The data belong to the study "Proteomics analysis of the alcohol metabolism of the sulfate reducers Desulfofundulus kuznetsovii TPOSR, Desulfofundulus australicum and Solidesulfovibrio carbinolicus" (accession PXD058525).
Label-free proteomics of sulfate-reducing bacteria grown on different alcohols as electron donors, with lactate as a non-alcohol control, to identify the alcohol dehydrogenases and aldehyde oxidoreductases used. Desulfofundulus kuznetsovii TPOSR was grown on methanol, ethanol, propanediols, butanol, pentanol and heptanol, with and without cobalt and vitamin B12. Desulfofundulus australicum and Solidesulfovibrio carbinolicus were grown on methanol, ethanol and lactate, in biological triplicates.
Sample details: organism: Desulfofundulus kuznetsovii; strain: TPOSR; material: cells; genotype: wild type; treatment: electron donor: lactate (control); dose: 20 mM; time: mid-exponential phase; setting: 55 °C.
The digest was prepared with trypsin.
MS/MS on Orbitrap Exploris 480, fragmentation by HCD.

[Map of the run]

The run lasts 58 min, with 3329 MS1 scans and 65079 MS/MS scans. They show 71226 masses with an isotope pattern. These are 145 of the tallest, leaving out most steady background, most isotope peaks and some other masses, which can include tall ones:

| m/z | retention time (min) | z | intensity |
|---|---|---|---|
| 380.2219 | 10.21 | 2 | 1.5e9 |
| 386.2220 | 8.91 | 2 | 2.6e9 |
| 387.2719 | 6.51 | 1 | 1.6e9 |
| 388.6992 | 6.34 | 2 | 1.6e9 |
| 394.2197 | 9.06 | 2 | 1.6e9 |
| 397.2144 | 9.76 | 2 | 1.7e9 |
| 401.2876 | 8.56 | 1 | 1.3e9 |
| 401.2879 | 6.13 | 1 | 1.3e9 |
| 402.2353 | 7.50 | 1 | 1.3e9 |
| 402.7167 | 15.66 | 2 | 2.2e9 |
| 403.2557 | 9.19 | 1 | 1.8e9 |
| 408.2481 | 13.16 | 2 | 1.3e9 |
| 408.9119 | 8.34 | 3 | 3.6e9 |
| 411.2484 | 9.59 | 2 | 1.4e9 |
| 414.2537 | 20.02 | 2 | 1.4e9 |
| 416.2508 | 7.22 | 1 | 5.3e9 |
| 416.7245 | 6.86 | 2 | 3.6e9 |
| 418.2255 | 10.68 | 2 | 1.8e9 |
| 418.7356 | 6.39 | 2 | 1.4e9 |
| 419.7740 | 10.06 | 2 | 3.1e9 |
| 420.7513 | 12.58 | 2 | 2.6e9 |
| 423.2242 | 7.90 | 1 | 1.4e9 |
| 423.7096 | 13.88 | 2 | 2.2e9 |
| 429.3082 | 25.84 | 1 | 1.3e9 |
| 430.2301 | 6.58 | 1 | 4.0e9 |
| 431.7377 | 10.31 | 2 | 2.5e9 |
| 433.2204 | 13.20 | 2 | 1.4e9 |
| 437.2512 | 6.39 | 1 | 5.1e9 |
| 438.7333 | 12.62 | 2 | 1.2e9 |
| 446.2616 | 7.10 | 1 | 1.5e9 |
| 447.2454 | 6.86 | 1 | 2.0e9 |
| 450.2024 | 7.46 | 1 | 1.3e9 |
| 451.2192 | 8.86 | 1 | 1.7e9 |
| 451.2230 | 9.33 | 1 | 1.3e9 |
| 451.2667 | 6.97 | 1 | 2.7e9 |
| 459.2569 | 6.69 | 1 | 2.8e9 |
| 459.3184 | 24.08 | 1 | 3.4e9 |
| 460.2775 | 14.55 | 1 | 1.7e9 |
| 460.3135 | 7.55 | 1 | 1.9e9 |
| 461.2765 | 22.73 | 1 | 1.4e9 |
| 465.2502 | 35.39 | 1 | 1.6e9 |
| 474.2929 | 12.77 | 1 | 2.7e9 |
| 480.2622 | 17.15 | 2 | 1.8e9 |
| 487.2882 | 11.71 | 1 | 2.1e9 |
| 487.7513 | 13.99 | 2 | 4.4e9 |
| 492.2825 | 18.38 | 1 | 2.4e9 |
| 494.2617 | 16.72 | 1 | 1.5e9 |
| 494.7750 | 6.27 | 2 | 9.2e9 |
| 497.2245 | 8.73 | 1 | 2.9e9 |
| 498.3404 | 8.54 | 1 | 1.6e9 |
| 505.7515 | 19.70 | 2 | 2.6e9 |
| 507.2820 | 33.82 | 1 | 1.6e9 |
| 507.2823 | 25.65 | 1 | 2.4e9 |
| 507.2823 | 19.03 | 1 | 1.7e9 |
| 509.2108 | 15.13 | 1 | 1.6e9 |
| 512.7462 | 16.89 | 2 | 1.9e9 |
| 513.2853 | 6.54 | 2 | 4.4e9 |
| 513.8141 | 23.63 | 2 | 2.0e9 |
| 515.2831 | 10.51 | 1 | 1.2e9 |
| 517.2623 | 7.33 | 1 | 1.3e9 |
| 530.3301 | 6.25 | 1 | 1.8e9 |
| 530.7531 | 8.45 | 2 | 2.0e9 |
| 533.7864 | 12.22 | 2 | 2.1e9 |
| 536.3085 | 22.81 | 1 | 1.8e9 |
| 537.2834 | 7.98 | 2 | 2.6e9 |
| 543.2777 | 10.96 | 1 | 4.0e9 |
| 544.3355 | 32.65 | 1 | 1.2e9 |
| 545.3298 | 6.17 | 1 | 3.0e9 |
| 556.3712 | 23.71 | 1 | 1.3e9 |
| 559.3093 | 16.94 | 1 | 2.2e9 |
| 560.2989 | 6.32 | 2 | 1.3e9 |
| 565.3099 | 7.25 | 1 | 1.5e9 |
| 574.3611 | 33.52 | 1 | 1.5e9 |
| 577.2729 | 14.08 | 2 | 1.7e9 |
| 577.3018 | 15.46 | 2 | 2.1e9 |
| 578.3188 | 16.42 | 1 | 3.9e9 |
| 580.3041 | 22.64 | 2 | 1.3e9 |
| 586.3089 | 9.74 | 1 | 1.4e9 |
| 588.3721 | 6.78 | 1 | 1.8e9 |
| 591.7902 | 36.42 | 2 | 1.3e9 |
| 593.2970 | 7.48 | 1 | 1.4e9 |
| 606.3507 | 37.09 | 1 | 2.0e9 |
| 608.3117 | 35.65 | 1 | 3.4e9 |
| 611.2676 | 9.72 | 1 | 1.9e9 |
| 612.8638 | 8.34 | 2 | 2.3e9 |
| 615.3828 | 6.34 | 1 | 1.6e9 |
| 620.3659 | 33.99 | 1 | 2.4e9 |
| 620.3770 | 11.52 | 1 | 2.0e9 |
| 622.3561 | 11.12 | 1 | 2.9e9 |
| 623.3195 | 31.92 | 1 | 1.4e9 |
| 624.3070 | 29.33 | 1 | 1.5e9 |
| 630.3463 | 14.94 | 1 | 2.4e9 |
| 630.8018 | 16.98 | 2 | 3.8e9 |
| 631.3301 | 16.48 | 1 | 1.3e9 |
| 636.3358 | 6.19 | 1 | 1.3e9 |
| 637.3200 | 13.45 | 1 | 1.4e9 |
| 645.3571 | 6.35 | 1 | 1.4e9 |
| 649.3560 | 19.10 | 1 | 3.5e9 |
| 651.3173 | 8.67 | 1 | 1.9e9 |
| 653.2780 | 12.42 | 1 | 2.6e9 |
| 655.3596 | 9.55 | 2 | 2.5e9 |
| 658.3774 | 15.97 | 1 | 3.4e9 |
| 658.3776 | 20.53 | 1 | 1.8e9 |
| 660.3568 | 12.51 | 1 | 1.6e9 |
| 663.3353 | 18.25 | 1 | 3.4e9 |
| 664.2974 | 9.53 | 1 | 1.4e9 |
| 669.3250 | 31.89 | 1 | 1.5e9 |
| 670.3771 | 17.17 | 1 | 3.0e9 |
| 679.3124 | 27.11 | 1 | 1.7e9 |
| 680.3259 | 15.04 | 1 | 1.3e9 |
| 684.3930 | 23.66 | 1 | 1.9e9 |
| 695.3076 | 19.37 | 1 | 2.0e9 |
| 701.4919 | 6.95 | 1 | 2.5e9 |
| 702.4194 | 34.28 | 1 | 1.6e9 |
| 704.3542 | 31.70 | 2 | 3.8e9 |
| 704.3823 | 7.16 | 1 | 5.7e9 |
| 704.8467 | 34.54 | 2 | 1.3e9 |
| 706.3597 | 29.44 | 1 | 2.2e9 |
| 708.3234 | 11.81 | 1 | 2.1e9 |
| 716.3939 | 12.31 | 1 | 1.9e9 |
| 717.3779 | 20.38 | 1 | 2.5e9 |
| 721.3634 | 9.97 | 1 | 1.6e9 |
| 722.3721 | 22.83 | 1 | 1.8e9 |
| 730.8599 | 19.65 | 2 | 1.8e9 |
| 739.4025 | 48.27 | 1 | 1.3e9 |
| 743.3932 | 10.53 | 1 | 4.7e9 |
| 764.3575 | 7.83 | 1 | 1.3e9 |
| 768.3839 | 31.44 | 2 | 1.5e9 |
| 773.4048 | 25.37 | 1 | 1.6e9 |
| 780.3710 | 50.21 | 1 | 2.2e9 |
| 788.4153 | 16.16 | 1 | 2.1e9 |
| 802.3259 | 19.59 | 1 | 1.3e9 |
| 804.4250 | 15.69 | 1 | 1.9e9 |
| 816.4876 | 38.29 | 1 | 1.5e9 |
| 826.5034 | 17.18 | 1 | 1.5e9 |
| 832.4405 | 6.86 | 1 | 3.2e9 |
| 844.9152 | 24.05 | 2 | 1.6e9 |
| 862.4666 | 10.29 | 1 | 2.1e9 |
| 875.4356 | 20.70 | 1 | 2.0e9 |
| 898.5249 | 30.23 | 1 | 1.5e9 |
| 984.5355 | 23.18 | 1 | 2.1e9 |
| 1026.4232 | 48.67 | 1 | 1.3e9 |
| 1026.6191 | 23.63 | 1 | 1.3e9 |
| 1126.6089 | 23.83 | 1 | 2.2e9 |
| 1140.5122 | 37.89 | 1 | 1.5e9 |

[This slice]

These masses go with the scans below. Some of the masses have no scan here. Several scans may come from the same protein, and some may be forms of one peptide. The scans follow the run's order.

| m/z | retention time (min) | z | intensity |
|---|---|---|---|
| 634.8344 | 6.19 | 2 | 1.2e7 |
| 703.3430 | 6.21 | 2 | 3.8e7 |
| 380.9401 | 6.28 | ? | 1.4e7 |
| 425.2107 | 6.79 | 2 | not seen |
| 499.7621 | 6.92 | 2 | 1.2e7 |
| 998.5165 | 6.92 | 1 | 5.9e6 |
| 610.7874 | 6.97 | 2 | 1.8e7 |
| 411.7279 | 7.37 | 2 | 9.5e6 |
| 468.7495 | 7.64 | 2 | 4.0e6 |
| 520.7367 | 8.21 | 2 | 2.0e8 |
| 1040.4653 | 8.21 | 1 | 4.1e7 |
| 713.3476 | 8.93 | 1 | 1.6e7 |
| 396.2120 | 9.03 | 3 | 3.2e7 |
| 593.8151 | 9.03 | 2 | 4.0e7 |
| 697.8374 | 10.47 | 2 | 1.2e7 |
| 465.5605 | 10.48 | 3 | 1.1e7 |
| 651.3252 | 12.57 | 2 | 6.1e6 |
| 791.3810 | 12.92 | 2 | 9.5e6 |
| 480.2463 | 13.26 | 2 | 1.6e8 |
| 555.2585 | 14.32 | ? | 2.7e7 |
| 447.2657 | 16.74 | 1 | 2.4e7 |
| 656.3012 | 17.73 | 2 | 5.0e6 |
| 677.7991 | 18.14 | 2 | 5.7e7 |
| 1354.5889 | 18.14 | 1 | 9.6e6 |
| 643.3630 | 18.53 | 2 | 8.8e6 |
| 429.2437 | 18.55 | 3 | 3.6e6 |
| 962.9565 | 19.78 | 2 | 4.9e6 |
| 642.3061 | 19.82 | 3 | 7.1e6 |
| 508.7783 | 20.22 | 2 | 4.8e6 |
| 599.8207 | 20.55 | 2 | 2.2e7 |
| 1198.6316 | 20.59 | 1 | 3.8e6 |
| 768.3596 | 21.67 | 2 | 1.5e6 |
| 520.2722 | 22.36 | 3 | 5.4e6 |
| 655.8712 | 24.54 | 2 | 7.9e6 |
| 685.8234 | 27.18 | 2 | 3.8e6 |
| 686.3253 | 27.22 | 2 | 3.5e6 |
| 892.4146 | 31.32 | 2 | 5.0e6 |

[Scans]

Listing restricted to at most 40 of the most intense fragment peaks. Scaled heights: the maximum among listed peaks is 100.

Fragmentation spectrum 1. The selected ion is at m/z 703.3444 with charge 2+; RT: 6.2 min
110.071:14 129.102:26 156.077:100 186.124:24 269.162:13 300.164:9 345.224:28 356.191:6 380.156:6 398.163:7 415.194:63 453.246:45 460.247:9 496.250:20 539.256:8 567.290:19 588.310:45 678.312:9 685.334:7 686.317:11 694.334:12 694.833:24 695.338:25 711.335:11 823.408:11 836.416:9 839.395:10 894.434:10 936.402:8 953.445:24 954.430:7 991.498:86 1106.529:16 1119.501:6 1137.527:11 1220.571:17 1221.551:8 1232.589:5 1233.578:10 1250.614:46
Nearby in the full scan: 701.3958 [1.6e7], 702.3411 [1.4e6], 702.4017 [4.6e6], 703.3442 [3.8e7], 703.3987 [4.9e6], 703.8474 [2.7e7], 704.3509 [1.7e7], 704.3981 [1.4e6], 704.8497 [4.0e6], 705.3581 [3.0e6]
Peak assignments:
  156.077 y1
  269.162 y2
  356.191 y3
  453.246 y4
  567.290 y5
  695.338 y6
  823.408 y7
  894.434 y8
  991.498 y9
  496.250 y9++
  1106.529 y10
  1220.571 y11
  186.124 b2
  300.164 b3
  415.194 b4
  711.335 b7
  839.395 b8
  953.445 b9
  1137.527 b11
  1250.614 b12
  678.312 y6-NH3
  398.163 b4-NH3
  936.402 b9-NH3
  1119.501 b11-H2O
  1232.589 b12-H2O
  1233.578 b12-NH3
  694.334 precursor-H2O++
  694.833 precursor-NH3++
  539.256 int PAQQN
  110.071 immonium H
Rank 1: GKNDPAQQNPSIH (near certain, 99%)
Protein: Rhodanese-related sulfurtransferase (SAMN02745219_00175, A0A1M6AJZ1, Desulfofundulus thermosubterraneus)

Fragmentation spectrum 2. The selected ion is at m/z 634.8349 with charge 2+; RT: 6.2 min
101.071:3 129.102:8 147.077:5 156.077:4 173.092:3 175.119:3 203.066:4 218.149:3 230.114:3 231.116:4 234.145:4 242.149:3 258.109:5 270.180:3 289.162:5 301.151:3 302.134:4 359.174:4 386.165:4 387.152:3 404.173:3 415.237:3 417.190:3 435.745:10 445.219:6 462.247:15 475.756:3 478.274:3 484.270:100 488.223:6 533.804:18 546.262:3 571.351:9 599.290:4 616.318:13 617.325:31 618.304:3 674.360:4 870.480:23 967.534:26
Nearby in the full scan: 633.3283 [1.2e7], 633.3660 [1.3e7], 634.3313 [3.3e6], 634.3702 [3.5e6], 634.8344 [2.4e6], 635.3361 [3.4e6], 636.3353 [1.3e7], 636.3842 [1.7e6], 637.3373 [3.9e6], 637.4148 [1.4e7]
Peak assignments:
  175.119 y1
  289.162 y2
  546.262 y4
  674.360 y5
  870.480 y7
  435.745 y7++
  967.534 y8
  484.270 y8++
  533.804 y9++
  203.066 b2
  302.134 b3
  475.756 y8-NH3++
  230.114 int QE-CO
  258.109 int QE
  101.071 immonium Q
Rank 1: SDVPPVKQENR (near certain, 99%)
Protein: Rhodanese-related sulfurtransferase (SAMN02745219_00175, A0A1M6AJZ1, Desulfofundulus thermosubterraneus)

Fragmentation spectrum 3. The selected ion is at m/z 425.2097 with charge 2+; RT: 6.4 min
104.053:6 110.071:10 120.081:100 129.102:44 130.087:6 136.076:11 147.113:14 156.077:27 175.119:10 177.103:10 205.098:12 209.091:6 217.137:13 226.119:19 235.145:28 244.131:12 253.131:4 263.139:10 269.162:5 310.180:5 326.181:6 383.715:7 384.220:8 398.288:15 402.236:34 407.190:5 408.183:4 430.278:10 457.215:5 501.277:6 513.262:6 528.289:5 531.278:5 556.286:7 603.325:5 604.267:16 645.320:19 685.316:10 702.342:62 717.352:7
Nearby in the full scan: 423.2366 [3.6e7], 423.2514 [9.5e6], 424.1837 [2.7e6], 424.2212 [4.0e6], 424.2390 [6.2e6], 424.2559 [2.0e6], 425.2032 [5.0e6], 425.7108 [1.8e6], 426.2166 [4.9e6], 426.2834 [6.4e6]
Peak assignments:
  147.113 y1
  402.236 y4
  531.278 y5
  645.320 y6
  702.342 y7
  205.098 b2
  129.102 y1-H2O
  130.087 y1-NH3
  685.316 y7-NH3
  177.103 a2
  120.081 immonium F
Rank 1: FGNEPSAK (very likely, 95%)
Protein: Methylenetetrahydrofolate reductase (SAMN02745219_00964, A0A1M6DLP4, Desulfofundulus thermosubterraneus)

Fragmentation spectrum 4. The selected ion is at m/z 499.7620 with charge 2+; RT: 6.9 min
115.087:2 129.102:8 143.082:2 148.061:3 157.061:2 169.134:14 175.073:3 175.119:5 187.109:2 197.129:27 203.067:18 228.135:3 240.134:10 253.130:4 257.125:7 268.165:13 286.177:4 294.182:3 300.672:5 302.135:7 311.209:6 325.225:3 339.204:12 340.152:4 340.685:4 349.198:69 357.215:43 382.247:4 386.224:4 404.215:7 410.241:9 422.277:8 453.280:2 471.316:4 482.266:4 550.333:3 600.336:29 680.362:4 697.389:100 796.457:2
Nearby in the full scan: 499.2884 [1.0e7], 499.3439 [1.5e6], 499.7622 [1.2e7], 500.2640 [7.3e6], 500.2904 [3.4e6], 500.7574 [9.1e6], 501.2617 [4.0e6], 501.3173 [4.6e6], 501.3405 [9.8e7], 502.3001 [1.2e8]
Relative to scan 2, the neutral mass is about 270.15 Da lighter. The peaks in common include that scan's b2 and b3. Moved by the same mass, divided by the ion's charge: scan 2's y5 to 404.215 (y3 here), y7 to 600.336 (y5 here), y7++ to 300.672 (y5++ here), y8 to 697.389 (y6 here), y8++ to 349.198 (y6++ here).
Peak assignments:
  148.061 y1
  404.215 y3
  600.336 y5
  300.672 y5++
  697.389 y6
  349.198 y6++
  796.457 y7
  203.067 b2
  302.135 b3
  680.362 y6-NH3
  340.685 y6-NH3++
  175.073 a2
  169.134 int VP-CO
  197.129 int VP
  294.182 int VPP
  325.225 int PVK
  422.277 int PPVK
  453.280 int PVKQ
  550.333 int PPVKQ
Rank 1: SDVPPVKQE (near certain, 99%)
Protein: Rhodanese-related sulfurtransferase (SAMN02745219_00175, A0A1M6AJZ1, Desulfofundulus thermosubterraneus)

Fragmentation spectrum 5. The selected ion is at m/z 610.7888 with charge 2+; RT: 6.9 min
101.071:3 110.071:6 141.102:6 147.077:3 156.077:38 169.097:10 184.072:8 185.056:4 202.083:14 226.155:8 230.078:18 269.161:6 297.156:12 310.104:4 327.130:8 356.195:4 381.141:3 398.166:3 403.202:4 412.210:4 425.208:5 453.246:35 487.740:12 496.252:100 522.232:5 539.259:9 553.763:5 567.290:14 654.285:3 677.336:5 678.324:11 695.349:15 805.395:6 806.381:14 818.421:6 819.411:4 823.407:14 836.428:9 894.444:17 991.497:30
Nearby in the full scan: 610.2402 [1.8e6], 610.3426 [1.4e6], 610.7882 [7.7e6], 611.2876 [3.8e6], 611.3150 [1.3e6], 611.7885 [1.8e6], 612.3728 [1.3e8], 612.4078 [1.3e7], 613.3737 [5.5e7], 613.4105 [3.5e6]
Compared with scan 1, the neutral mass is about 185.11 Da lighter. The peaks in common include scan 1's y3, y4, y5, y6, y7, y8, y9 and y9++. Shifted by that mass: scan 1's b4 to 230.078 (b2 here), b8 to 654.285 (b6 here).
Peak assignments:
  156.077 y1
  269.161 y2
  356.195 y3
  453.246 y4
  567.290 y5
  695.349 y6
  823.407 y7
  412.210 y7++
  894.444 y8
  991.497 y9
  496.252 y9++
  553.763 y10++
  230.078 b2
  327.130 b3
  398.166 b4
  654.285 b6
  677.336 y6-H2O
  678.324 y6-NH3
  805.395 y7-H2O
  806.381 y7-NH3
  403.202 y7-H2O++
  487.740 y9-NH3++
  310.104 b3-NH3
  381.141 b4-NH3
  202.083 a2
  141.102 int PA-CO
  169.097 int PA
  297.156 int PAQ
  539.259 int PAQQN
  101.071 immonium Q
  110.071 immonium H
Rank 1: NDPAQQNPSIH (near certain, 99%)
Protein: Rhodanese-related sulfurtransferase (SAMN02745219_00175, A0A1M6AJZ1, Desulfofundulus thermosubterraneus)

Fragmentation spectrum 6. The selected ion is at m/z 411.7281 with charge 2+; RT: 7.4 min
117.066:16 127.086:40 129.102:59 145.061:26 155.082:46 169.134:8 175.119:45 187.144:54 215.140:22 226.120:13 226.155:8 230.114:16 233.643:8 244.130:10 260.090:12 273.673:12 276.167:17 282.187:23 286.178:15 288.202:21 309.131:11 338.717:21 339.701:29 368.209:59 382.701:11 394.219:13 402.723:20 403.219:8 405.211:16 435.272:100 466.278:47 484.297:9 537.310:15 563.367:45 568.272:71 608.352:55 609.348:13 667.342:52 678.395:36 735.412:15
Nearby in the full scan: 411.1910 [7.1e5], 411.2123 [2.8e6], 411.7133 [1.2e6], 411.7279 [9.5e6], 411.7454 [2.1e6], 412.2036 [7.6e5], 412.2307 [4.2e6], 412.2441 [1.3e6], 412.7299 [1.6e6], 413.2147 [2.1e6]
Peak assignments:
  175.119 y1
  288.202 y2
  435.272 y3
  563.367 y4
  282.187 y4++
  678.395 y5
  339.701 y5++
  735.412 y6
  368.209 y6++
  145.061 b2
  260.090 b3
  273.673 y4-NH3++
  117.066 a2
  402.723 precursor-H2O++
  403.219 precursor-NH3++
  244.130 int DK
Rank 1: SGDKFLR (near certain, 99%)
Protein: Rhodanese-related sulfurtransferase (SAMN02745219_00175, A0A1M6AJZ1, Desulfofundulus thermosubterraneus)

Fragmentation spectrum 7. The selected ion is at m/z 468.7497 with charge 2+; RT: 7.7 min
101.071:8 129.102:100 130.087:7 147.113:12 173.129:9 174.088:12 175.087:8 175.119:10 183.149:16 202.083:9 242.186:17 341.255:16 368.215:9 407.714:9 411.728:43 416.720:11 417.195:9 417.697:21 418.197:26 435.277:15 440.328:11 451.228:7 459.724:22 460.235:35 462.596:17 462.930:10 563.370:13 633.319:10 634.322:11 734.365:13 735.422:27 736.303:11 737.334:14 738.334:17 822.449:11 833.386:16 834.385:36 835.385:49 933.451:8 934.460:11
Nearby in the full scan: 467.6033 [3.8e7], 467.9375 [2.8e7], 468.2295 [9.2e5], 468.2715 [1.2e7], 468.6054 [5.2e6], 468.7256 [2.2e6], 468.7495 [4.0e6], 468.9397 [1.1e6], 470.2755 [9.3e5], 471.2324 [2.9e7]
Compared with scan 6, the neutral mass is about 114.04 Da heavier. Recurring here: that scan's y1, y3, y4, y6 and y6++.
Peak assignments:
  175.119 y1
  435.277 y3
  563.370 y4
  735.422 y6
  368.215 y6++
  822.449 y7
  411.728 y7++
  202.083 b2
  174.088 a2
  460.235 precursor-NH3++
Rank 1: NSGDKFLR (very likely, 95%)
Protein: Rhodanese-related sulfurtransferase (SAMN02745219_00175, A0A1M6AJZ1, Desulfofundulus thermosubterraneus)

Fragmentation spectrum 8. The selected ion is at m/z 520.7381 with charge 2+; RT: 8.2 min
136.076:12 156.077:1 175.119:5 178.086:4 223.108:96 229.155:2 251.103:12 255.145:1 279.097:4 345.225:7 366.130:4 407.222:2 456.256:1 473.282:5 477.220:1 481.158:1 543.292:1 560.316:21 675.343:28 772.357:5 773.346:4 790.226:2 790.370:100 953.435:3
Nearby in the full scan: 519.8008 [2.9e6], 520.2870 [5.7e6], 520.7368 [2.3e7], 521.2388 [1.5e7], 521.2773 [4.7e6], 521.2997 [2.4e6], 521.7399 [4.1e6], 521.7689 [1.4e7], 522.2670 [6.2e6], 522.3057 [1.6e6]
Peak assignments:
  175.119 y1
  345.225 y3
  473.282 y4
  560.316 y5
  675.343 y6
  790.370 y7
  953.435 y8
  477.220 y8++
  251.103 b2
  366.130 b3
  481.158 b4
  456.256 y4-NH3
  543.292 y5-NH3
  772.357 y7-H2O
  773.346 y7-NH3
  223.108 a2
  279.097 int YD
  136.076 immonium Y
Rank 1: SYDDSQGIR (near certain, 99%)
Protein: Single-stranded DNA-binding protein (ssb, A0A6N7IU33, Desulfofundulus thermobenzoicus)

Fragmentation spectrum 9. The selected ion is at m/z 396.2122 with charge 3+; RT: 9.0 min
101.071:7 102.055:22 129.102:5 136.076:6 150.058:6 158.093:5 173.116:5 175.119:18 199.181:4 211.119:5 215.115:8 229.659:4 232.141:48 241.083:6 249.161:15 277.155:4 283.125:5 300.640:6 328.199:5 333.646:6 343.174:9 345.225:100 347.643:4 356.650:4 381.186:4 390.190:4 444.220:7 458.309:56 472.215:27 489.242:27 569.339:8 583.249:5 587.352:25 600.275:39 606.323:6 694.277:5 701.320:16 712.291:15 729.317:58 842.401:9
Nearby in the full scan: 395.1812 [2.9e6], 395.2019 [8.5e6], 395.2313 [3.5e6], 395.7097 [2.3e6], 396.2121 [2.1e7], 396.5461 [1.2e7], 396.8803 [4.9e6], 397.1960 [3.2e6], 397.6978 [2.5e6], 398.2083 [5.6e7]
Peak assignments:
  175.119 y1
  232.141 y2
  345.225 y3
  173.116 y3++
  458.309 y4
  229.659 y4++
  587.352 y5
  343.174 b3
  472.215 b4
  600.275 b5
  300.640 b5++
  729.317 b6
  842.401 b7
  158.093 y1-NH3
  215.115 y2-NH3
  328.199 y3-NH3
  569.339 y5-H2O
  211.119 b2-NH3
  583.249 b5-NH3
  712.291 b6-NH3
  356.650 b6-NH3++
  444.220 a4
  701.320 a6
  101.071 immonium Q
  102.055 immonium E
Rank 1: ARDEQELIGR (near certain, 99%)
Protein: Predicted thioesterase (SAMN02745219_01047, A0A1M6DYF9, Desulfofundulus thermosubterraneus)

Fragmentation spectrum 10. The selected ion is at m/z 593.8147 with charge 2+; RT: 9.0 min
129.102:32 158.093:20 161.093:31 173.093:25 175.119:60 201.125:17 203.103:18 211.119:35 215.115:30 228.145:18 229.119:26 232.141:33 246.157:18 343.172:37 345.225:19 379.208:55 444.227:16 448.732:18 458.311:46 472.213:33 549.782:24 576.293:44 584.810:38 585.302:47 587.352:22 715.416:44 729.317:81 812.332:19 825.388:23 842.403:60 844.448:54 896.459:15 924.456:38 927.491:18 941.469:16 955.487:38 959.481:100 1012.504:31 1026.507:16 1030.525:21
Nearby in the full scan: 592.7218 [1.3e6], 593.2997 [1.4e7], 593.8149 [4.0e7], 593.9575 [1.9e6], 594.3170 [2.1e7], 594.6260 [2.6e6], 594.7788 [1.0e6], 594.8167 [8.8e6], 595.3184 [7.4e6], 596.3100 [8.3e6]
Same neutral mass as scan 9, at another charge and at about the same time. Recurring here: that scan's b4, b6, b7, y1, y2, y3, y4 and y5.
Peak assignments:
  175.119 y1
  232.141 y2
  345.225 y3
  458.311 y4
  587.352 y5
  715.416 y6
  844.448 y7
  959.481 y8
  228.145 b2
  343.172 b3
  472.213 b4
  729.317 b6
  842.403 b7
  955.487 b8
  1012.504 b9
  158.093 y1-NH3
  215.115 y2-NH3
  941.469 y8-H2O
  549.782 y9-NH3++
  211.119 b2-NH3
  927.491 a8
  584.810 precursor-H2O++
  585.302 precursor-NH3++
Rank 1: ARDEQELIGR (near certain, 99%)
Protein: Predicted thioesterase (SAMN02745219_01047, A0A1M6DYF9, Desulfofundulus thermosubterraneus)

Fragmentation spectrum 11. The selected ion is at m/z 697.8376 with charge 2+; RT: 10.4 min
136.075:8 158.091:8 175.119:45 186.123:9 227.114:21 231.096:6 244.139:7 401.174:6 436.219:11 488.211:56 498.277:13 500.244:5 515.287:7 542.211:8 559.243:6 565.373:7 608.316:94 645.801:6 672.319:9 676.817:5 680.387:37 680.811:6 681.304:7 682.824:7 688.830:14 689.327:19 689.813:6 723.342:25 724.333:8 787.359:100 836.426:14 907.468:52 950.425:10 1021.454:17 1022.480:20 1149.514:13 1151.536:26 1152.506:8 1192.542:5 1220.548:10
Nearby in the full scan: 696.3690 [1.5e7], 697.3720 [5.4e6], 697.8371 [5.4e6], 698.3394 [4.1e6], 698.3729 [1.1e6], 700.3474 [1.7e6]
Peak assignments:
  175.119 y1
  608.316 y5
  723.342 y6
  836.426 y7
  907.468 y8
  1022.480 y9
  1151.536 y10
  244.139 b2
  488.211 b4
  559.243 b5
  672.319 b6
  787.359 b7
  950.425 b8
  1021.454 b9
  1149.514 b10
  1220.548 b11
  158.091 y1-NH3
  645.801 y11-NH3++
  227.114 b2-NH3
  542.211 b5-NH3
  688.830 precursor-H2O++
  689.327 precursor-NH3++
  136.075 immonium Y
Rank 1: SREDAIDYAQAR (near certain, 99%)
Protein: Argininosuccinate synthase (argG, A0A1M6J1U4, Desulfofundulus thermosubterraneus)

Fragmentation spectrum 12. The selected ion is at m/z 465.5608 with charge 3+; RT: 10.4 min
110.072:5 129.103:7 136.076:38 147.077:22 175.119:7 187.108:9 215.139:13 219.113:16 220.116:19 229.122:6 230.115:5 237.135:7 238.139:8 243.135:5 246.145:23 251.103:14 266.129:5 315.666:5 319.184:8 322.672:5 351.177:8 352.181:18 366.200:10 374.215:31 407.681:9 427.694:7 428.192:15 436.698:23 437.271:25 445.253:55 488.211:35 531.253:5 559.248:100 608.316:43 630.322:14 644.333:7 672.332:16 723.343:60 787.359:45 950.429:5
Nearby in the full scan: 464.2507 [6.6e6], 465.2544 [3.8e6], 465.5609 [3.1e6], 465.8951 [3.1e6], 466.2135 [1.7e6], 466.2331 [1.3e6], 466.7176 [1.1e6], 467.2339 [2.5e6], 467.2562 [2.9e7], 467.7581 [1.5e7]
The same neutral mass as scan 11, at another charge and at about the same time. Recurring here: that scan's b4, b5, b6, b7, b8, y1, y5 and y6.
Peak assignments:
  175.119 y1
  374.215 y3
  445.253 y4
  608.316 y5
  723.343 y6
  488.211 b4
  559.248 b5
  672.332 b6
  787.359 b7
  950.429 b8
  531.253 a5
  644.333 a6
  136.076 immonium Y
Rank 1: SREDAIDYAQAR (near certain, 99%)
Protein: Argininosuccinate synthase (argG, A0A1M6J1U4, Desulfofundulus thermosubterraneus)

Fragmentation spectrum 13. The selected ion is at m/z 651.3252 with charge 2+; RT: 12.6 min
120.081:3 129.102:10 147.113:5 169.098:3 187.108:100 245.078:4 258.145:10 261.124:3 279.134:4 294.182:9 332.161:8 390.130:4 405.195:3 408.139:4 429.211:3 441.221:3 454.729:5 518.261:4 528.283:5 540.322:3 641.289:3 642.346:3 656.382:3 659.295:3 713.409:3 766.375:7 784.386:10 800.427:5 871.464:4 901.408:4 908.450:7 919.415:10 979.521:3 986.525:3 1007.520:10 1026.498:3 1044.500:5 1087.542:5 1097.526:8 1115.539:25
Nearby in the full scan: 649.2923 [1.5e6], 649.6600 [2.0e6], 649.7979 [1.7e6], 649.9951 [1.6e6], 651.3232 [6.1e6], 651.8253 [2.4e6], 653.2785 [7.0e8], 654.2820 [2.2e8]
Peak assignments:
  187.108 y2
  258.145 y3
  518.261 y5
  986.525 y10
  245.078 b2
  784.386 b8
  441.221 b9++
  1044.500 b10
  1115.539 b11
  169.098 y2-H2O
  766.375 b8-H2O
  1026.498 b10-H2O
  1097.526 b11-H2O
  1087.542 a11
  261.124 int PY
  294.182 int PVP
  332.161 int PYA
  429.211 int PYAP
  528.283 int PVPYA
Rank 1: EDASGKPVPYAPA (near certain, 99%)
Protein: Rhodanese-related sulfurtransferase (SAMN02745219_00175, A0A1M6AJZ1, Desulfofundulus thermosubterraneus)

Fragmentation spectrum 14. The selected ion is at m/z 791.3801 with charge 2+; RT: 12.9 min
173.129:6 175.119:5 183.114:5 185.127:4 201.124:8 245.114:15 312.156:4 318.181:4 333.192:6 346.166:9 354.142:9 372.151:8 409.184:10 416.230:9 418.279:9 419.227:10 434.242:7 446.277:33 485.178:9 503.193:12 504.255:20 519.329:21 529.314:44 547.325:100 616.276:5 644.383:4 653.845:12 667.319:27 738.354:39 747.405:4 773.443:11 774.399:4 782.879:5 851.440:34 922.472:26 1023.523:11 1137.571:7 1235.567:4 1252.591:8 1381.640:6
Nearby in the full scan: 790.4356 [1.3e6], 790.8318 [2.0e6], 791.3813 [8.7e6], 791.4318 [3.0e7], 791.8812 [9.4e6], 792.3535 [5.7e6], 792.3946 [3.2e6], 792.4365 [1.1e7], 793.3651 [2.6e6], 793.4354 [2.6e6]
Peak assignments:
  175.119 y1
  504.255 y6
  667.319 y7
  738.354 y8
  851.440 y9
  922.472 y10
  1023.523 y11
  1137.571 y12
  1252.591 y13
  1381.640 y14
  201.124 b2
  1235.567 y13-NH3
  183.114 b2-H2O
  312.156 b3-H2O
  173.129 a2
  419.227 int ALAY
Rank 1: VTEDNTALAYGSGGAR (near certain, 99%)
Protein: a variant or close relative of Predicted thioesterase (SAMN02745219_01047, A0A1M6DYF9, Desulfofundulus thermosubterraneus)

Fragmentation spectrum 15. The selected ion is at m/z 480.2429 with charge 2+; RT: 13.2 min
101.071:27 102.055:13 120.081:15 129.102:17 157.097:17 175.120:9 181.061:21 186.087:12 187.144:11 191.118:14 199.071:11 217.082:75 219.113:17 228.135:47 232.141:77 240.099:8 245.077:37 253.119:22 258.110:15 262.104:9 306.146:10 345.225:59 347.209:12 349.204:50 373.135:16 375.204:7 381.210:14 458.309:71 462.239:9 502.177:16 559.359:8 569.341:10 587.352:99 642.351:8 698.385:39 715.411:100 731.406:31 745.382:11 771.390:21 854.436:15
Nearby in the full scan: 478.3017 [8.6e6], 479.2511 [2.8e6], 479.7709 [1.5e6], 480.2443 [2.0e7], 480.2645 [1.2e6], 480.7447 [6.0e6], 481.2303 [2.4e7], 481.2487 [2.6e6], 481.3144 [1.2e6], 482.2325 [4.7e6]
Against scan 9, this peptide measures about 227.14 Da lighter. Shared peaks include that scan's y1, y2, y3, y4 and y5. Shifted by that mass: scan 9's b4 to 245.077 (b2 here), b5 to 373.135 (b3 here), b6 to 502.177 (b4 here).
Peak assignments:
  175.120 y1
  232.141 y2
  345.225 y3
  458.309 y4
  587.352 y5
  715.411 y6
  245.077 b2
  373.135 b3
  502.177 b4
  569.341 y5-H2O
  698.385 y6-NH3
  349.204 y6-H2O++
  217.082 a2
  240.099 int EQ-H2O
  258.110 int EQ
  101.071 immonium Q
  102.055 immonium E
Rank 1: DEQELIGR (very likely, 95%)
Protein: Predicted thioesterase (SAMN02745219_01047, A0A1M6DYF9, Desulfofundulus thermosubterraneus)

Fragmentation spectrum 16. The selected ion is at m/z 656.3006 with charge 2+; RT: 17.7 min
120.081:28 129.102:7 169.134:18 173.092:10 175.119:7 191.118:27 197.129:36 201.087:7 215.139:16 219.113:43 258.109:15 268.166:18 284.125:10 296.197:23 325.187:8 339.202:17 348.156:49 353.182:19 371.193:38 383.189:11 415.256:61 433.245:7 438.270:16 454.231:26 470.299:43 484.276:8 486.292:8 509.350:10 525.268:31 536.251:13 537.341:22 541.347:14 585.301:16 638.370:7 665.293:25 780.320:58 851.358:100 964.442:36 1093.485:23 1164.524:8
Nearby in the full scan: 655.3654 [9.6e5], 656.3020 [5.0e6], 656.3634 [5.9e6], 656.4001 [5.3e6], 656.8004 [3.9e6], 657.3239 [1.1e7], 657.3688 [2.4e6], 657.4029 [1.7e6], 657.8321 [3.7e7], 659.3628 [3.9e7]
Peak assignments:
  175.119 y1
  536.251 y4
  665.293 y5
  780.320 y6
  851.358 y7
  964.442 y8
  1093.485 y9
  1164.524 y10
  219.113 b2
  348.156 b3
  191.118 a2
  173.092 int AE-CO
  201.087 int AE
  120.081 immonium F
Rank 1: FAEIAN[Deamidated]EMTER (near certain, 99%)
Protein: F420-non-reducing hydrogenase subunit D (SAMN02745218_02315, A0A1M5BU17, Desulfofundulus australicus)

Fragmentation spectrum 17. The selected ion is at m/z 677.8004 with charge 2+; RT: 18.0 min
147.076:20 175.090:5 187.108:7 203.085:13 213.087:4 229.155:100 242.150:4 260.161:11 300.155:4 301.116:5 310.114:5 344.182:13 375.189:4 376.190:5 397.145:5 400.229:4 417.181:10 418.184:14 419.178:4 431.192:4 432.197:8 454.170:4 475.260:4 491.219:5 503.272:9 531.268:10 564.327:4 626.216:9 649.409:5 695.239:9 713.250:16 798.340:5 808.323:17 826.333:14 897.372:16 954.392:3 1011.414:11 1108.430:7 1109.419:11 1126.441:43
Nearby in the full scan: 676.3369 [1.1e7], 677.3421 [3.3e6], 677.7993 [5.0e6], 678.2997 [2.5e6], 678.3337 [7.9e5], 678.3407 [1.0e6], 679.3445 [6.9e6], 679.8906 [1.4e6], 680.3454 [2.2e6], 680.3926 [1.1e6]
Peak assignments:
  229.155 y2
  344.182 y3
  310.114 b3
  397.145 b4
  454.170 b5
  626.216 b7
  713.250 b8
  826.333 b9
  897.372 b10
  1011.414 b11
  1126.441 b12
  695.239 b8-H2O
  808.323 b9-H2O
  1108.430 b12-H2O
  1109.419 b12-NH3
  798.340 a9
  213.087 int DP
  301.116 int AND
Rank 1: DGHSGGDSIANDPL (near certain, 99%)
Protein: Rhodanese-related sulfurtransferase (SAMN02745219_00175, A0A1M6AJZ1, Desulfofundulus thermosubterraneus)

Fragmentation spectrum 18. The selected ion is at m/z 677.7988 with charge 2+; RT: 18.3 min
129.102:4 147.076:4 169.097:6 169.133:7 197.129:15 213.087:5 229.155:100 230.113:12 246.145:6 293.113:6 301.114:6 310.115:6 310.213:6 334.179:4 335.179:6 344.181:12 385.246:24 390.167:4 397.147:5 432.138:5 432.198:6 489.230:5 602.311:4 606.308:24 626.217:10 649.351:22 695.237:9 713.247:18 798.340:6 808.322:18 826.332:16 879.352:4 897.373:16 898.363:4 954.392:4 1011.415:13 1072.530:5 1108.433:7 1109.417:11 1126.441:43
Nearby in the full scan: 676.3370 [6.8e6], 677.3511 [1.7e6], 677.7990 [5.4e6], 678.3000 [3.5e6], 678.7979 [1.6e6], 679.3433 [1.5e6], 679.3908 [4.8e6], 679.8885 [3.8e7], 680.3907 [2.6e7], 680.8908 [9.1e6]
Same precursor as scan 17 and at about the same time. Recurring here: scan 17's b7, b8, b9, b10, b11, b12, y2 and y3.
Peak assignments:
  229.155 y2
  344.181 y3
  310.115 b3
  397.147 b4
  626.217 b7
  713.247 b8
  826.332 b9
  897.373 b10
  1011.415 b11
  1126.441 b12
  695.237 b8-H2O
  808.322 b9-H2O
  879.352 b10-H2O
  1108.433 b12-H2O
  1109.417 b12-NH3
  798.340 a9
  213.087 int DP
  301.114 int AND
Rank 1: DGHSGGDSIANDPL (near certain, 99%)
Protein: Rhodanese-related sulfurtransferase (SAMN02745219_00175, A0A1M6AJZ1, Desulfofundulus thermosubterraneus)

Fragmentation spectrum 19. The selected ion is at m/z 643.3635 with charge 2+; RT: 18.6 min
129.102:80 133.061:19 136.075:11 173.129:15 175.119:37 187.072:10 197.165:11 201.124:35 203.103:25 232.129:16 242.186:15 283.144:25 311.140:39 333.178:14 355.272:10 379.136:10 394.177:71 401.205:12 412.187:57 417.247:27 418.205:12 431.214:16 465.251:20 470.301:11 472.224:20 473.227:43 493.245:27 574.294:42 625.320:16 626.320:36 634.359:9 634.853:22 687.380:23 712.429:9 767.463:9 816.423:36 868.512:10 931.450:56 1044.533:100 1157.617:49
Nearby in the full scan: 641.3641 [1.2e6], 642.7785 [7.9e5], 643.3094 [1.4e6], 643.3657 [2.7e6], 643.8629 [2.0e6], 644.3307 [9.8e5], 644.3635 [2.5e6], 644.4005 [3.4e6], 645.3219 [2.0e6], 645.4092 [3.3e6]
Peak assignments:
  175.119 y1
  574.294 y6
  687.380 y7
  816.423 y8
  931.450 y9
  1044.533 y10
  1157.617 y11
  242.186 b2
  355.272 b3
  470.301 b4
  712.429 b6
  634.359 precursor-H2O++
  634.853 precursor-NH3++
Rank 1: KLLDEIGLGGDR (near certain, 99%)
Protein: F420-non-reducing hydrogenase subunit D (SAMN02745218_02315, A0A1M5BU17, Desulfofundulus australicus)

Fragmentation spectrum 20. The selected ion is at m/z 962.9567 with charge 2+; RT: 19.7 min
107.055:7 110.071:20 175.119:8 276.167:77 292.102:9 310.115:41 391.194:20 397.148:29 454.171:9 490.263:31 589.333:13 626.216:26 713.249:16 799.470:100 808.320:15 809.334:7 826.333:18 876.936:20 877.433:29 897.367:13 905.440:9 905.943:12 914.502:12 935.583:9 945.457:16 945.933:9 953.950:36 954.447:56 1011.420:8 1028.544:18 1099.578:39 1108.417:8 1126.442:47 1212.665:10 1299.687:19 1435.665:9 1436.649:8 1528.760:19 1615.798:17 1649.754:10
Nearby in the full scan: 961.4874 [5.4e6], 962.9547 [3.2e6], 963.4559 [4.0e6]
Against scan 17, this peptide measures about 570.31 Da heavier. The peaks in common include scan 17's b4, b5, b7, b8, b9, b10, b11 and b12. Moved by the same mass: that scan's y2 to 799.470 (y7 here), y3 to 914.502 (y8 here).
Peak assignments:
  175.119 y1
  276.167 y2
  391.194 y3
  490.263 y4
  589.333 y5
  799.470 y7
  914.502 y8
  1028.544 y9
  1099.578 y10
  1212.665 y11
  1299.687 y12
  1528.760 y15
  1615.798 y16
  876.936 y17++
  905.440 y18++
  310.115 b3
  397.148 b4
  454.171 b5
  626.216 b7
  713.249 b8
  826.333 b9
  897.367 b10
  1011.420 b11
  1126.442 b12
  1435.665 b15
  1649.754 b17
  292.102 b3-H2O
  808.320 b9-H2O
  1108.417 b12-H2O
  953.950 precursor-H2O++
  954.447 precursor-NH3++
  110.071 immonium H
  877.433 y17++ M+1
  905.943 y18++ M+1
Rank 1: DGHSGGDSIANDPLVVDTR (near certain, 99%)
Protein: Rhodanese-related sulfurtransferase (SAMN02745219_00175, A0A1M6AJZ1, Desulfofundulus thermosubterraneus)

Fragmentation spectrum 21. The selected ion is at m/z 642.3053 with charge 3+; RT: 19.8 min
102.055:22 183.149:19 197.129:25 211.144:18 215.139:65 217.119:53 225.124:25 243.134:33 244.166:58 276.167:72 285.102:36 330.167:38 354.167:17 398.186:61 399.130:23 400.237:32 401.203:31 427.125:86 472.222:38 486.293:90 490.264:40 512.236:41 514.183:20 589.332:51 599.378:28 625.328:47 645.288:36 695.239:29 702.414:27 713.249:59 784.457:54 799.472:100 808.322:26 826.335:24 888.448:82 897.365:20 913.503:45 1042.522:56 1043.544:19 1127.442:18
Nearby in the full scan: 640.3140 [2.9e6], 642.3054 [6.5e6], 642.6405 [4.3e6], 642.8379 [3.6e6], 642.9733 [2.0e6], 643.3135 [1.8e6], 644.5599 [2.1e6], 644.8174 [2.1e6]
The same neutral mass as scan 20, in a different charge state and at about the same time. Recurring here: scan 20's b8, b9, b10, y2, y4, y5 and y7.
Peak assignments:
  276.167 y2
  490.264 y4
  589.332 y5
  702.414 y6
  799.472 y7
  400.237 y7++
  713.249 b8
  826.335 b9
  897.365 b10
  695.239 b8-H2O
  808.322 b9-H2O
Rank 1: DGHSGGDSIANDPLVVDTR (very likely, 90%)
Protein: Rhodanese-related sulfurtransferase (SAMN02745219_00175, A0A1M6AJZ1, Desulfofundulus thermosubterraneus)

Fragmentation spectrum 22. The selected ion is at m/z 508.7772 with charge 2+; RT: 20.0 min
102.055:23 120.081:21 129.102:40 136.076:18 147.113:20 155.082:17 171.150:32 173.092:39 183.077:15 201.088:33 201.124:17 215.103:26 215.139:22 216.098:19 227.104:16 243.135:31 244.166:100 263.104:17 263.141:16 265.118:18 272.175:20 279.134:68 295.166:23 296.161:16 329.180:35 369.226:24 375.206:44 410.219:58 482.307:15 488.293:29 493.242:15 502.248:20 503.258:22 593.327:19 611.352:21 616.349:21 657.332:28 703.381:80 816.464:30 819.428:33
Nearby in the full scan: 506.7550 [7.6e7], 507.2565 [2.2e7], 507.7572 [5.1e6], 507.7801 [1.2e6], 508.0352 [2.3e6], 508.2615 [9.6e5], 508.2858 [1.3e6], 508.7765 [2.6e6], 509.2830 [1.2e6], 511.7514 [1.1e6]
Peak assignments:
  147.113 y1
  244.166 y2
  375.206 y3
  488.293 y4
  616.349 y5
  703.381 y6
  816.464 y7
  201.088 b2
  129.102 y1-H2O
  183.077 b2-H2O
  296.161 b3-H2O
  102.055 a1
  173.092 a2
  329.180 int LSQ
Rank 1: EALSQIMPK (near certain, 99%)
Protein: Hut operon positive regulatory protein (SAMN02745219_02006, A0A1M6HG62, Desulfofundulus thermosubterraneus)

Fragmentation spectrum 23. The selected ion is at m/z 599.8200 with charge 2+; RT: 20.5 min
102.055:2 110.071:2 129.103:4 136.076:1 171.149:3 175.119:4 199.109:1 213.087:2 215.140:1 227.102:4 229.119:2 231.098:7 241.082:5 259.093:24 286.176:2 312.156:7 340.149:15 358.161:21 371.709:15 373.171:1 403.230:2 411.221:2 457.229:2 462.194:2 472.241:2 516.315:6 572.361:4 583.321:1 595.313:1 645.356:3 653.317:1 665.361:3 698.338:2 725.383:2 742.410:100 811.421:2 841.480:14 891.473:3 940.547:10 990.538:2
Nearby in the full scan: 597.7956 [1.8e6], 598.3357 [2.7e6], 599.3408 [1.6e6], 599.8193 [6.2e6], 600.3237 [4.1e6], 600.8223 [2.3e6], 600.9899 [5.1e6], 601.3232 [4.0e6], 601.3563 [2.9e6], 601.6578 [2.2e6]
Peak assignments:
  175.119 y1
  403.230 y3
  516.315 y4
  645.356 y5
  742.410 y6
  371.709 y6++
  841.480 y7
  940.547 y8
  259.093 b2
  358.161 b3
  457.229 b4
  725.383 y6-NH3
  241.082 b2-H2O
  340.149 b3-H2O
  102.055 a1
  231.098 a2
  199.109 int PE-CO
  227.102 int PE
  229.119 int EV
Rank 1: EEVVPEIVER (near certain, 99%)
Protein: Methylenetetrahydrofolate reductase (SAMN02745219_00964, A0A1M6DLP4, Desulfofundulus thermosubterraneus)

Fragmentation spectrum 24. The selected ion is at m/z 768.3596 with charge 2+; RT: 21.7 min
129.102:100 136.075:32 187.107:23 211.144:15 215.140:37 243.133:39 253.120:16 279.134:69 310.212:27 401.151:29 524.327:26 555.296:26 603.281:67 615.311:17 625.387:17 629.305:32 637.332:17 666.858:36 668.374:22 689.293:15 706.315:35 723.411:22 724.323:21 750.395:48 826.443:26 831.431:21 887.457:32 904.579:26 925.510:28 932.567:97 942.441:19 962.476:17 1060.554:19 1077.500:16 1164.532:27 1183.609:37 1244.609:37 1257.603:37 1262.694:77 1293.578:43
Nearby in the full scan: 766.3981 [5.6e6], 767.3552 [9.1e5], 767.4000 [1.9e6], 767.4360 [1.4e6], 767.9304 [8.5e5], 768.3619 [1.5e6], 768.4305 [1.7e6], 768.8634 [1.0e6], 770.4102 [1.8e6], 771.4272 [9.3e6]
Peak assignments:
  187.107 y2
  555.296 y5
  668.374 y6
  831.431 y7
  962.476 y8
  1077.500 y9
  1164.532 y10
  1293.578 y11
  243.133 b2
  215.140 a2
  136.075 immonium Y
Rank 1: IEESDMYLRPDPA (near certain, 99%)
Protein: Glutamine synthetase (SAMN02745219_02635, A0A1M6JKN4, Desulfofundulus thermosubterraneus)

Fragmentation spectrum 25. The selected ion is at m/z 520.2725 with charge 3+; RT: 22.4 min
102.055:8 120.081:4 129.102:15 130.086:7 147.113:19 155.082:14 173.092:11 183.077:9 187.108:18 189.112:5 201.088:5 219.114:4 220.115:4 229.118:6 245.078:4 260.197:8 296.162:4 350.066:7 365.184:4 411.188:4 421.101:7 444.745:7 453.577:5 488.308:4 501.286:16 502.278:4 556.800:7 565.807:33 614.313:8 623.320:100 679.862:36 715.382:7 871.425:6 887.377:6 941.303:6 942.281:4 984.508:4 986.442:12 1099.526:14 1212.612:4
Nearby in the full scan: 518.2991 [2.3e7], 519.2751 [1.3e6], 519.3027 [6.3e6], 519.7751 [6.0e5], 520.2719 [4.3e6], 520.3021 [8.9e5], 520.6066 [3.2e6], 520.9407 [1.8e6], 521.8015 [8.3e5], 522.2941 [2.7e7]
Peak assignments:
  147.113 y1
  260.197 y2
  488.308 y4
  444.745 y7++
  501.286 y8++
  565.807 y9++
  623.320 y10++
  679.862 y11++
  453.577 y11+++
  715.382 y12++
  201.088 b2
  129.102 y1-H2O
  130.086 y1-NH3
  556.800 y9-H2O++
  614.313 y10-H2O++
  183.077 b2-H2O
  296.162 b3-H2O
  411.188 b4-H2O
  102.055 a1
  173.092 a2
  229.118 int LD
  245.078 int DE
Rank 1: EALDELERDEVIK (near certain, 99%)
Protein: Glutamine synthetase (SAMN02745219_02635, A0A1M6JKN4, Desulfofundulus thermosubterraneus)

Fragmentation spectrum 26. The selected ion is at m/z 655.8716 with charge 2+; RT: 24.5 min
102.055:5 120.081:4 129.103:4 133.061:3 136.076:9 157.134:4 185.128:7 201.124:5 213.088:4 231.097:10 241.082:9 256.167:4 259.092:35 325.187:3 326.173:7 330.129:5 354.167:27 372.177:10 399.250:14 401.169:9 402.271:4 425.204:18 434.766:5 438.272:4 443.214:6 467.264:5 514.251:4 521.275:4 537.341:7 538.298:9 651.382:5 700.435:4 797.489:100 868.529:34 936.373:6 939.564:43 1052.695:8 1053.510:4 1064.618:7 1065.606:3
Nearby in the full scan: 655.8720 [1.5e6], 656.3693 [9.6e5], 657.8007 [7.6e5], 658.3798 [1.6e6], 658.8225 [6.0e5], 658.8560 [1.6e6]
Peak assignments:
  402.271 y4
  700.435 y7
  797.489 y8
  399.250 y8++
  868.529 y9
  434.766 y9++
  939.564 y10
  259.092 b2
  372.177 b3
  443.214 b4
  514.251 b5
  129.103 y1-H2O
  241.082 b2-H2O
  354.167 b3-H2O
  425.204 b4-H2O
  102.055 a1
  231.097 a2
  157.134 int IA-CO
  185.128 int IA
  256.167 int IAA
  467.264 int PANLA
  538.298 int PANLAA
Rank 1: EEIAAPANLAALK (near certain, 99%)
Protein: Rhodanese-related sulfurtransferase (SAMN02745219_00175, A0A1M6AJZ1, Desulfofundulus thermosubterraneus)

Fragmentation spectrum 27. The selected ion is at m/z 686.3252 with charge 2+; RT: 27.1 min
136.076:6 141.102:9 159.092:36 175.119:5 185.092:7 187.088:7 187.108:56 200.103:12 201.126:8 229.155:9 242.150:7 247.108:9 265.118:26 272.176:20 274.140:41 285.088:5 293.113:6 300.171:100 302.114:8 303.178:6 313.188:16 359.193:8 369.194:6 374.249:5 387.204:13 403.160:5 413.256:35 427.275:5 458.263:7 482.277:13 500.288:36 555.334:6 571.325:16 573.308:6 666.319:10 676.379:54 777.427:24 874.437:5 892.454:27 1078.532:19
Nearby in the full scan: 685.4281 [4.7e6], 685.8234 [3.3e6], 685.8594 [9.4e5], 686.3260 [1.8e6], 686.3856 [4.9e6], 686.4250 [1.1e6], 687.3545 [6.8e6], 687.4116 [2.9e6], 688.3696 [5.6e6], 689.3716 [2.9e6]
Peak assignments:
  175.119 y1
  303.178 y2
  676.379 y5
  777.427 y6
  892.454 y7
  1078.532 y8
  293.113 b2
  874.437 y7-H2O
  265.118 a2
  403.160 int WDT
  136.076 immonium Y
  159.092 immonium W
Rank 1: EYWDTPYIQR picked at isotope +1 (near certain, 99%)
Protein: Molybdopterin molybdenumtransferase (SAMN02745219_01155, A0A1M6E9K1, Desulfofundulus thermosubterraneus)

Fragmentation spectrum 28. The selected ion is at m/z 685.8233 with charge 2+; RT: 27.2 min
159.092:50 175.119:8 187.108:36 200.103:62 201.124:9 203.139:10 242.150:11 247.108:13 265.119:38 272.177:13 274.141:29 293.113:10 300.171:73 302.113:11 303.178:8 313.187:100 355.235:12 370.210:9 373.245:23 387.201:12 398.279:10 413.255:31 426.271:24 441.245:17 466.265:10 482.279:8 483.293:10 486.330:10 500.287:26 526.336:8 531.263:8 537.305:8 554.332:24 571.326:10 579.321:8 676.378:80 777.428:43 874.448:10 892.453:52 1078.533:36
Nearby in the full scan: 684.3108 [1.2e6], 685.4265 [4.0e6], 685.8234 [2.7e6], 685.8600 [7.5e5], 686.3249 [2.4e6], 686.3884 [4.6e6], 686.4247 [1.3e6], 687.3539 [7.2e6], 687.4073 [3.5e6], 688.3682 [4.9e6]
Peak assignments:
  175.119 y1
  303.178 y2
  579.321 y4
  676.378 y5
  777.428 y6
  892.453 y7
  1078.533 y8
  293.113 b2
  874.448 y7-H2O
  265.119 a2
  159.092 immonium W
Rank 1: EYWDTPYIQR (near certain, 99%)
Protein: Molybdopterin molybdenumtransferase (SAMN02745219_01155, A0A1M6E9K1, Desulfofundulus thermosubterraneus)

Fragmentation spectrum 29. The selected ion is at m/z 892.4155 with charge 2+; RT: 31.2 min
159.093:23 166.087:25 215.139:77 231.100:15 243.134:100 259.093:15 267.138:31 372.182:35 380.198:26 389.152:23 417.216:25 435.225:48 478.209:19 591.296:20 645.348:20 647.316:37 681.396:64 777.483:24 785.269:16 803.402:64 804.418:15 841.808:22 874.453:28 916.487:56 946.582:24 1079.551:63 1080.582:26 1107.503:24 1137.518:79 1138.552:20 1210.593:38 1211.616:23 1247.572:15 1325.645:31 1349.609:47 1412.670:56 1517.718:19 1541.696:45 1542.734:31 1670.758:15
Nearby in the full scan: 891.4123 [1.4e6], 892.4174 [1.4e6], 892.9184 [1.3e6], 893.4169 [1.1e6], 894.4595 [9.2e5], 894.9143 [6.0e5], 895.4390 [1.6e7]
Against scan 24, this peptide measures about 248.11 Da heavier. The peaks in common include that scan's b2. Shifted by that mass: that scan's y2 to 435.225 (y4 here), y5 to 803.402 (y7 here), y6 to 916.487 (y8 here), y7 to 1079.551 (y9 here), y8 to 1210.593 (y10 here).
Peak assignments:
  166.087 y1
  267.138 y2
  435.225 y4
  647.316 y6
  803.402 y7
  916.487 y8
  1079.551 y9
  1210.593 y10
  1325.645 y11
  1412.670 y12
  1541.696 y13
  1670.758 y14
  243.134 b2
  372.182 b3
  1137.518 b9
  1349.609 b11
  1517.718 b13
  417.216 y4-H2O
  215.139 a2
  231.100 int EE-CO
  259.093 int EE
Rank 1: IEESDMYLRPDPATF (near certain, 99%)
Protein: Glutamine synthetase (SAMN02745219_02635, A0A1M6JKN4, Desulfofundulus thermosubterraneus)

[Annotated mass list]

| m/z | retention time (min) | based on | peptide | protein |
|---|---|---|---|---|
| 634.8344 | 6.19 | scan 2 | SDVPPVKQENR | Rhodanese-related sulfurtransferase (A0A1M6AJZ1) |
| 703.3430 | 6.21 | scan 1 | GKNDPAQQNPSIH | Rhodanese-related sulfurtransferase (A0A1M6AJZ1) |
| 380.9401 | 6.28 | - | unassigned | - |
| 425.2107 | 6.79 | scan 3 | FGNEPSAK | Methylenetetrahydrofolate reductase (A0A1M6DLP4) |
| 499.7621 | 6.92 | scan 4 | SDVPPVKQE | Rhodanese-related sulfurtransferase (A0A1M6AJZ1) |
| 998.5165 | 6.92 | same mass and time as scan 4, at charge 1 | SDVPPVKQE | Rhodanese-related sulfurtransferase (A0A1M6AJZ1) |
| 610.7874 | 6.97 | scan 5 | NDPAQQNPSIH | Rhodanese-related sulfurtransferase (A0A1M6AJZ1) |
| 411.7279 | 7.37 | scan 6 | SGDKFLR | Rhodanese-related sulfurtransferase (A0A1M6AJZ1) |
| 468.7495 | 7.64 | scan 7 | NSGDKFLR | Rhodanese-related sulfurtransferase (A0A1M6AJZ1) |
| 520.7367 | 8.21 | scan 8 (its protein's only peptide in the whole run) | SYDDSQGIR | ssb (rests on one peptide) |
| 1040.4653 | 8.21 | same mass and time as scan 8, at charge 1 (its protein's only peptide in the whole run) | SYDDSQGIR | ssb (rests on one peptide) |
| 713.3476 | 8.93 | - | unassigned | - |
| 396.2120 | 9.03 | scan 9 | ARDEQELIGR | Predicted thioesterase (A0A1M6DYF9) |
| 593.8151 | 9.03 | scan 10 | ARDEQELIGR | Predicted thioesterase (A0A1M6DYF9) |
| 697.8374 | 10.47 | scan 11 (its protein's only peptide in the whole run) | SREDAIDYAQAR | argG (rests on one peptide) |
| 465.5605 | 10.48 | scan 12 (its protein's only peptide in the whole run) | SREDAIDYAQAR | argG (rests on one peptide) |
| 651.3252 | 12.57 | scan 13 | EDASGKPVPYAPA | Rhodanese-related sulfurtransferase (A0A1M6AJZ1) |
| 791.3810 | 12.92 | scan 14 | VTEDNTALAYGSGGAR | a variant or close relative of Predicted thioesterase (A0A1M6DYF9) |
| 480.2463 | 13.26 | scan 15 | DEQELIGR | Predicted thioesterase (A0A1M6DYF9) |
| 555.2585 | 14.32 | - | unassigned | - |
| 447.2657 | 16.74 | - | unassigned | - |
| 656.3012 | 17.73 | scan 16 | FAEIAN[Deamidated]EMTER | F420-non-reducing hydrogenase subunit D (A0A1M5BU17) |
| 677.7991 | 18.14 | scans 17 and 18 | DGHSGGDSIANDPL | Rhodanese-related sulfurtransferase (A0A1M6AJZ1) |
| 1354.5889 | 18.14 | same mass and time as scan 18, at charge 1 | DGHSGGDSIANDPL | Rhodanese-related sulfurtransferase (A0A1M6AJZ1) |
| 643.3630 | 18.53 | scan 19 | KLLDEIGLGGDR | F420-non-reducing hydrogenase subunit D (A0A1M5BU17) |
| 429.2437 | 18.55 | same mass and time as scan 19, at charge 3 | KLLDEIGLGGDR | F420-non-reducing hydrogenase subunit D (A0A1M5BU17) |
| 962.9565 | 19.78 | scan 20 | DGHSGGDSIANDPLVVDTR | Rhodanese-related sulfurtransferase (A0A1M6AJZ1) |
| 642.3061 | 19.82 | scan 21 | DGHSGGDSIANDPLVVDTR | Rhodanese-related sulfurtransferase (A0A1M6AJZ1) |
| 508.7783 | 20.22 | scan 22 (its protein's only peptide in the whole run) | EALSQIMPK | Hut operon positive regulatory protein (A0A1M6HG62) (rests on one peptide) |
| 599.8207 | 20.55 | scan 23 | EEVVPEIVER | Methylenetetrahydrofolate reductase (A0A1M6DLP4) |
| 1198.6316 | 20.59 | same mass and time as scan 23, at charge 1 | EEVVPEIVER | Methylenetetrahydrofolate reductase (A0A1M6DLP4) |
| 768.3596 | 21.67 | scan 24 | IEESDMYLRPDPA | Glutamine synthetase (A0A1M6JKN4) |
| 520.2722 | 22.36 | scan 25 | EALDELERDEVIK | Glutamine synthetase (A0A1M6JKN4) |
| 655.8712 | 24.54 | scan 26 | EEIAAPANLAALK | Rhodanese-related sulfurtransferase (A0A1M6AJZ1) |
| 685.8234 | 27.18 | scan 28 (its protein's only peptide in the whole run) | EYWDTPYIQR | Molybdopterin molybdenumtransferase (A0A1M6E9K1) (rests on one peptide) |
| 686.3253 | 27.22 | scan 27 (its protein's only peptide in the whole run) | EYWDTPYIQR picked at isotope +1 | Molybdopterin molybdenumtransferase (A0A1M6E9K1) (rests on one peptide) |
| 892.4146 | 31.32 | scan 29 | IEESDMYLRPDPATF | Glutamine synthetase (A0A1M6JKN4) |

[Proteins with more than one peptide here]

- Scans 1, 2, 4, 5, 6, 7, 13, 17, 18, 20, 21 and 26: 10 peptides of Rhodanese-related sulfurtransferase (SAMN02745219_00175, A0A1M6AJZ1, Desulfofundulus thermosubterraneus). These scans cover residues 39-49, 79-99, 125-143, 163-175 and 240-252 of its 254 residues.
- Scans 3 and 23: 2 peptides of Methylenetetrahydrofolate reductase (SAMN02745219_00964, A0A1M6DLP4, Desulfofundulus thermosubterraneus). These scans cover residues 114-121 and 288-297 of its 307 residues.
- Scans 9, 10, 14 and 15: 3 peptides of Predicted thioesterase (SAMN02745219_01047, A0A1M6DYF9, Desulfofundulus thermosubterraneus) or of its close relatives.
- Scans 16 and 19: 2 peptides of F420-non-reducing hydrogenase subunit D (SAMN02745218_02315, A0A1M5BU17, Desulfofundulus australicus). These scans cover residues 64-75 and 89-99 of its 123 residues.
- Scans 24, 25 and 29: 3 peptides of Glutamine synthetase (SAMN02745219_02635, A0A1M6JKN4, Desulfofundulus thermosubterraneus). These scans cover residues 63-77 and 393-405 of its 443 residues.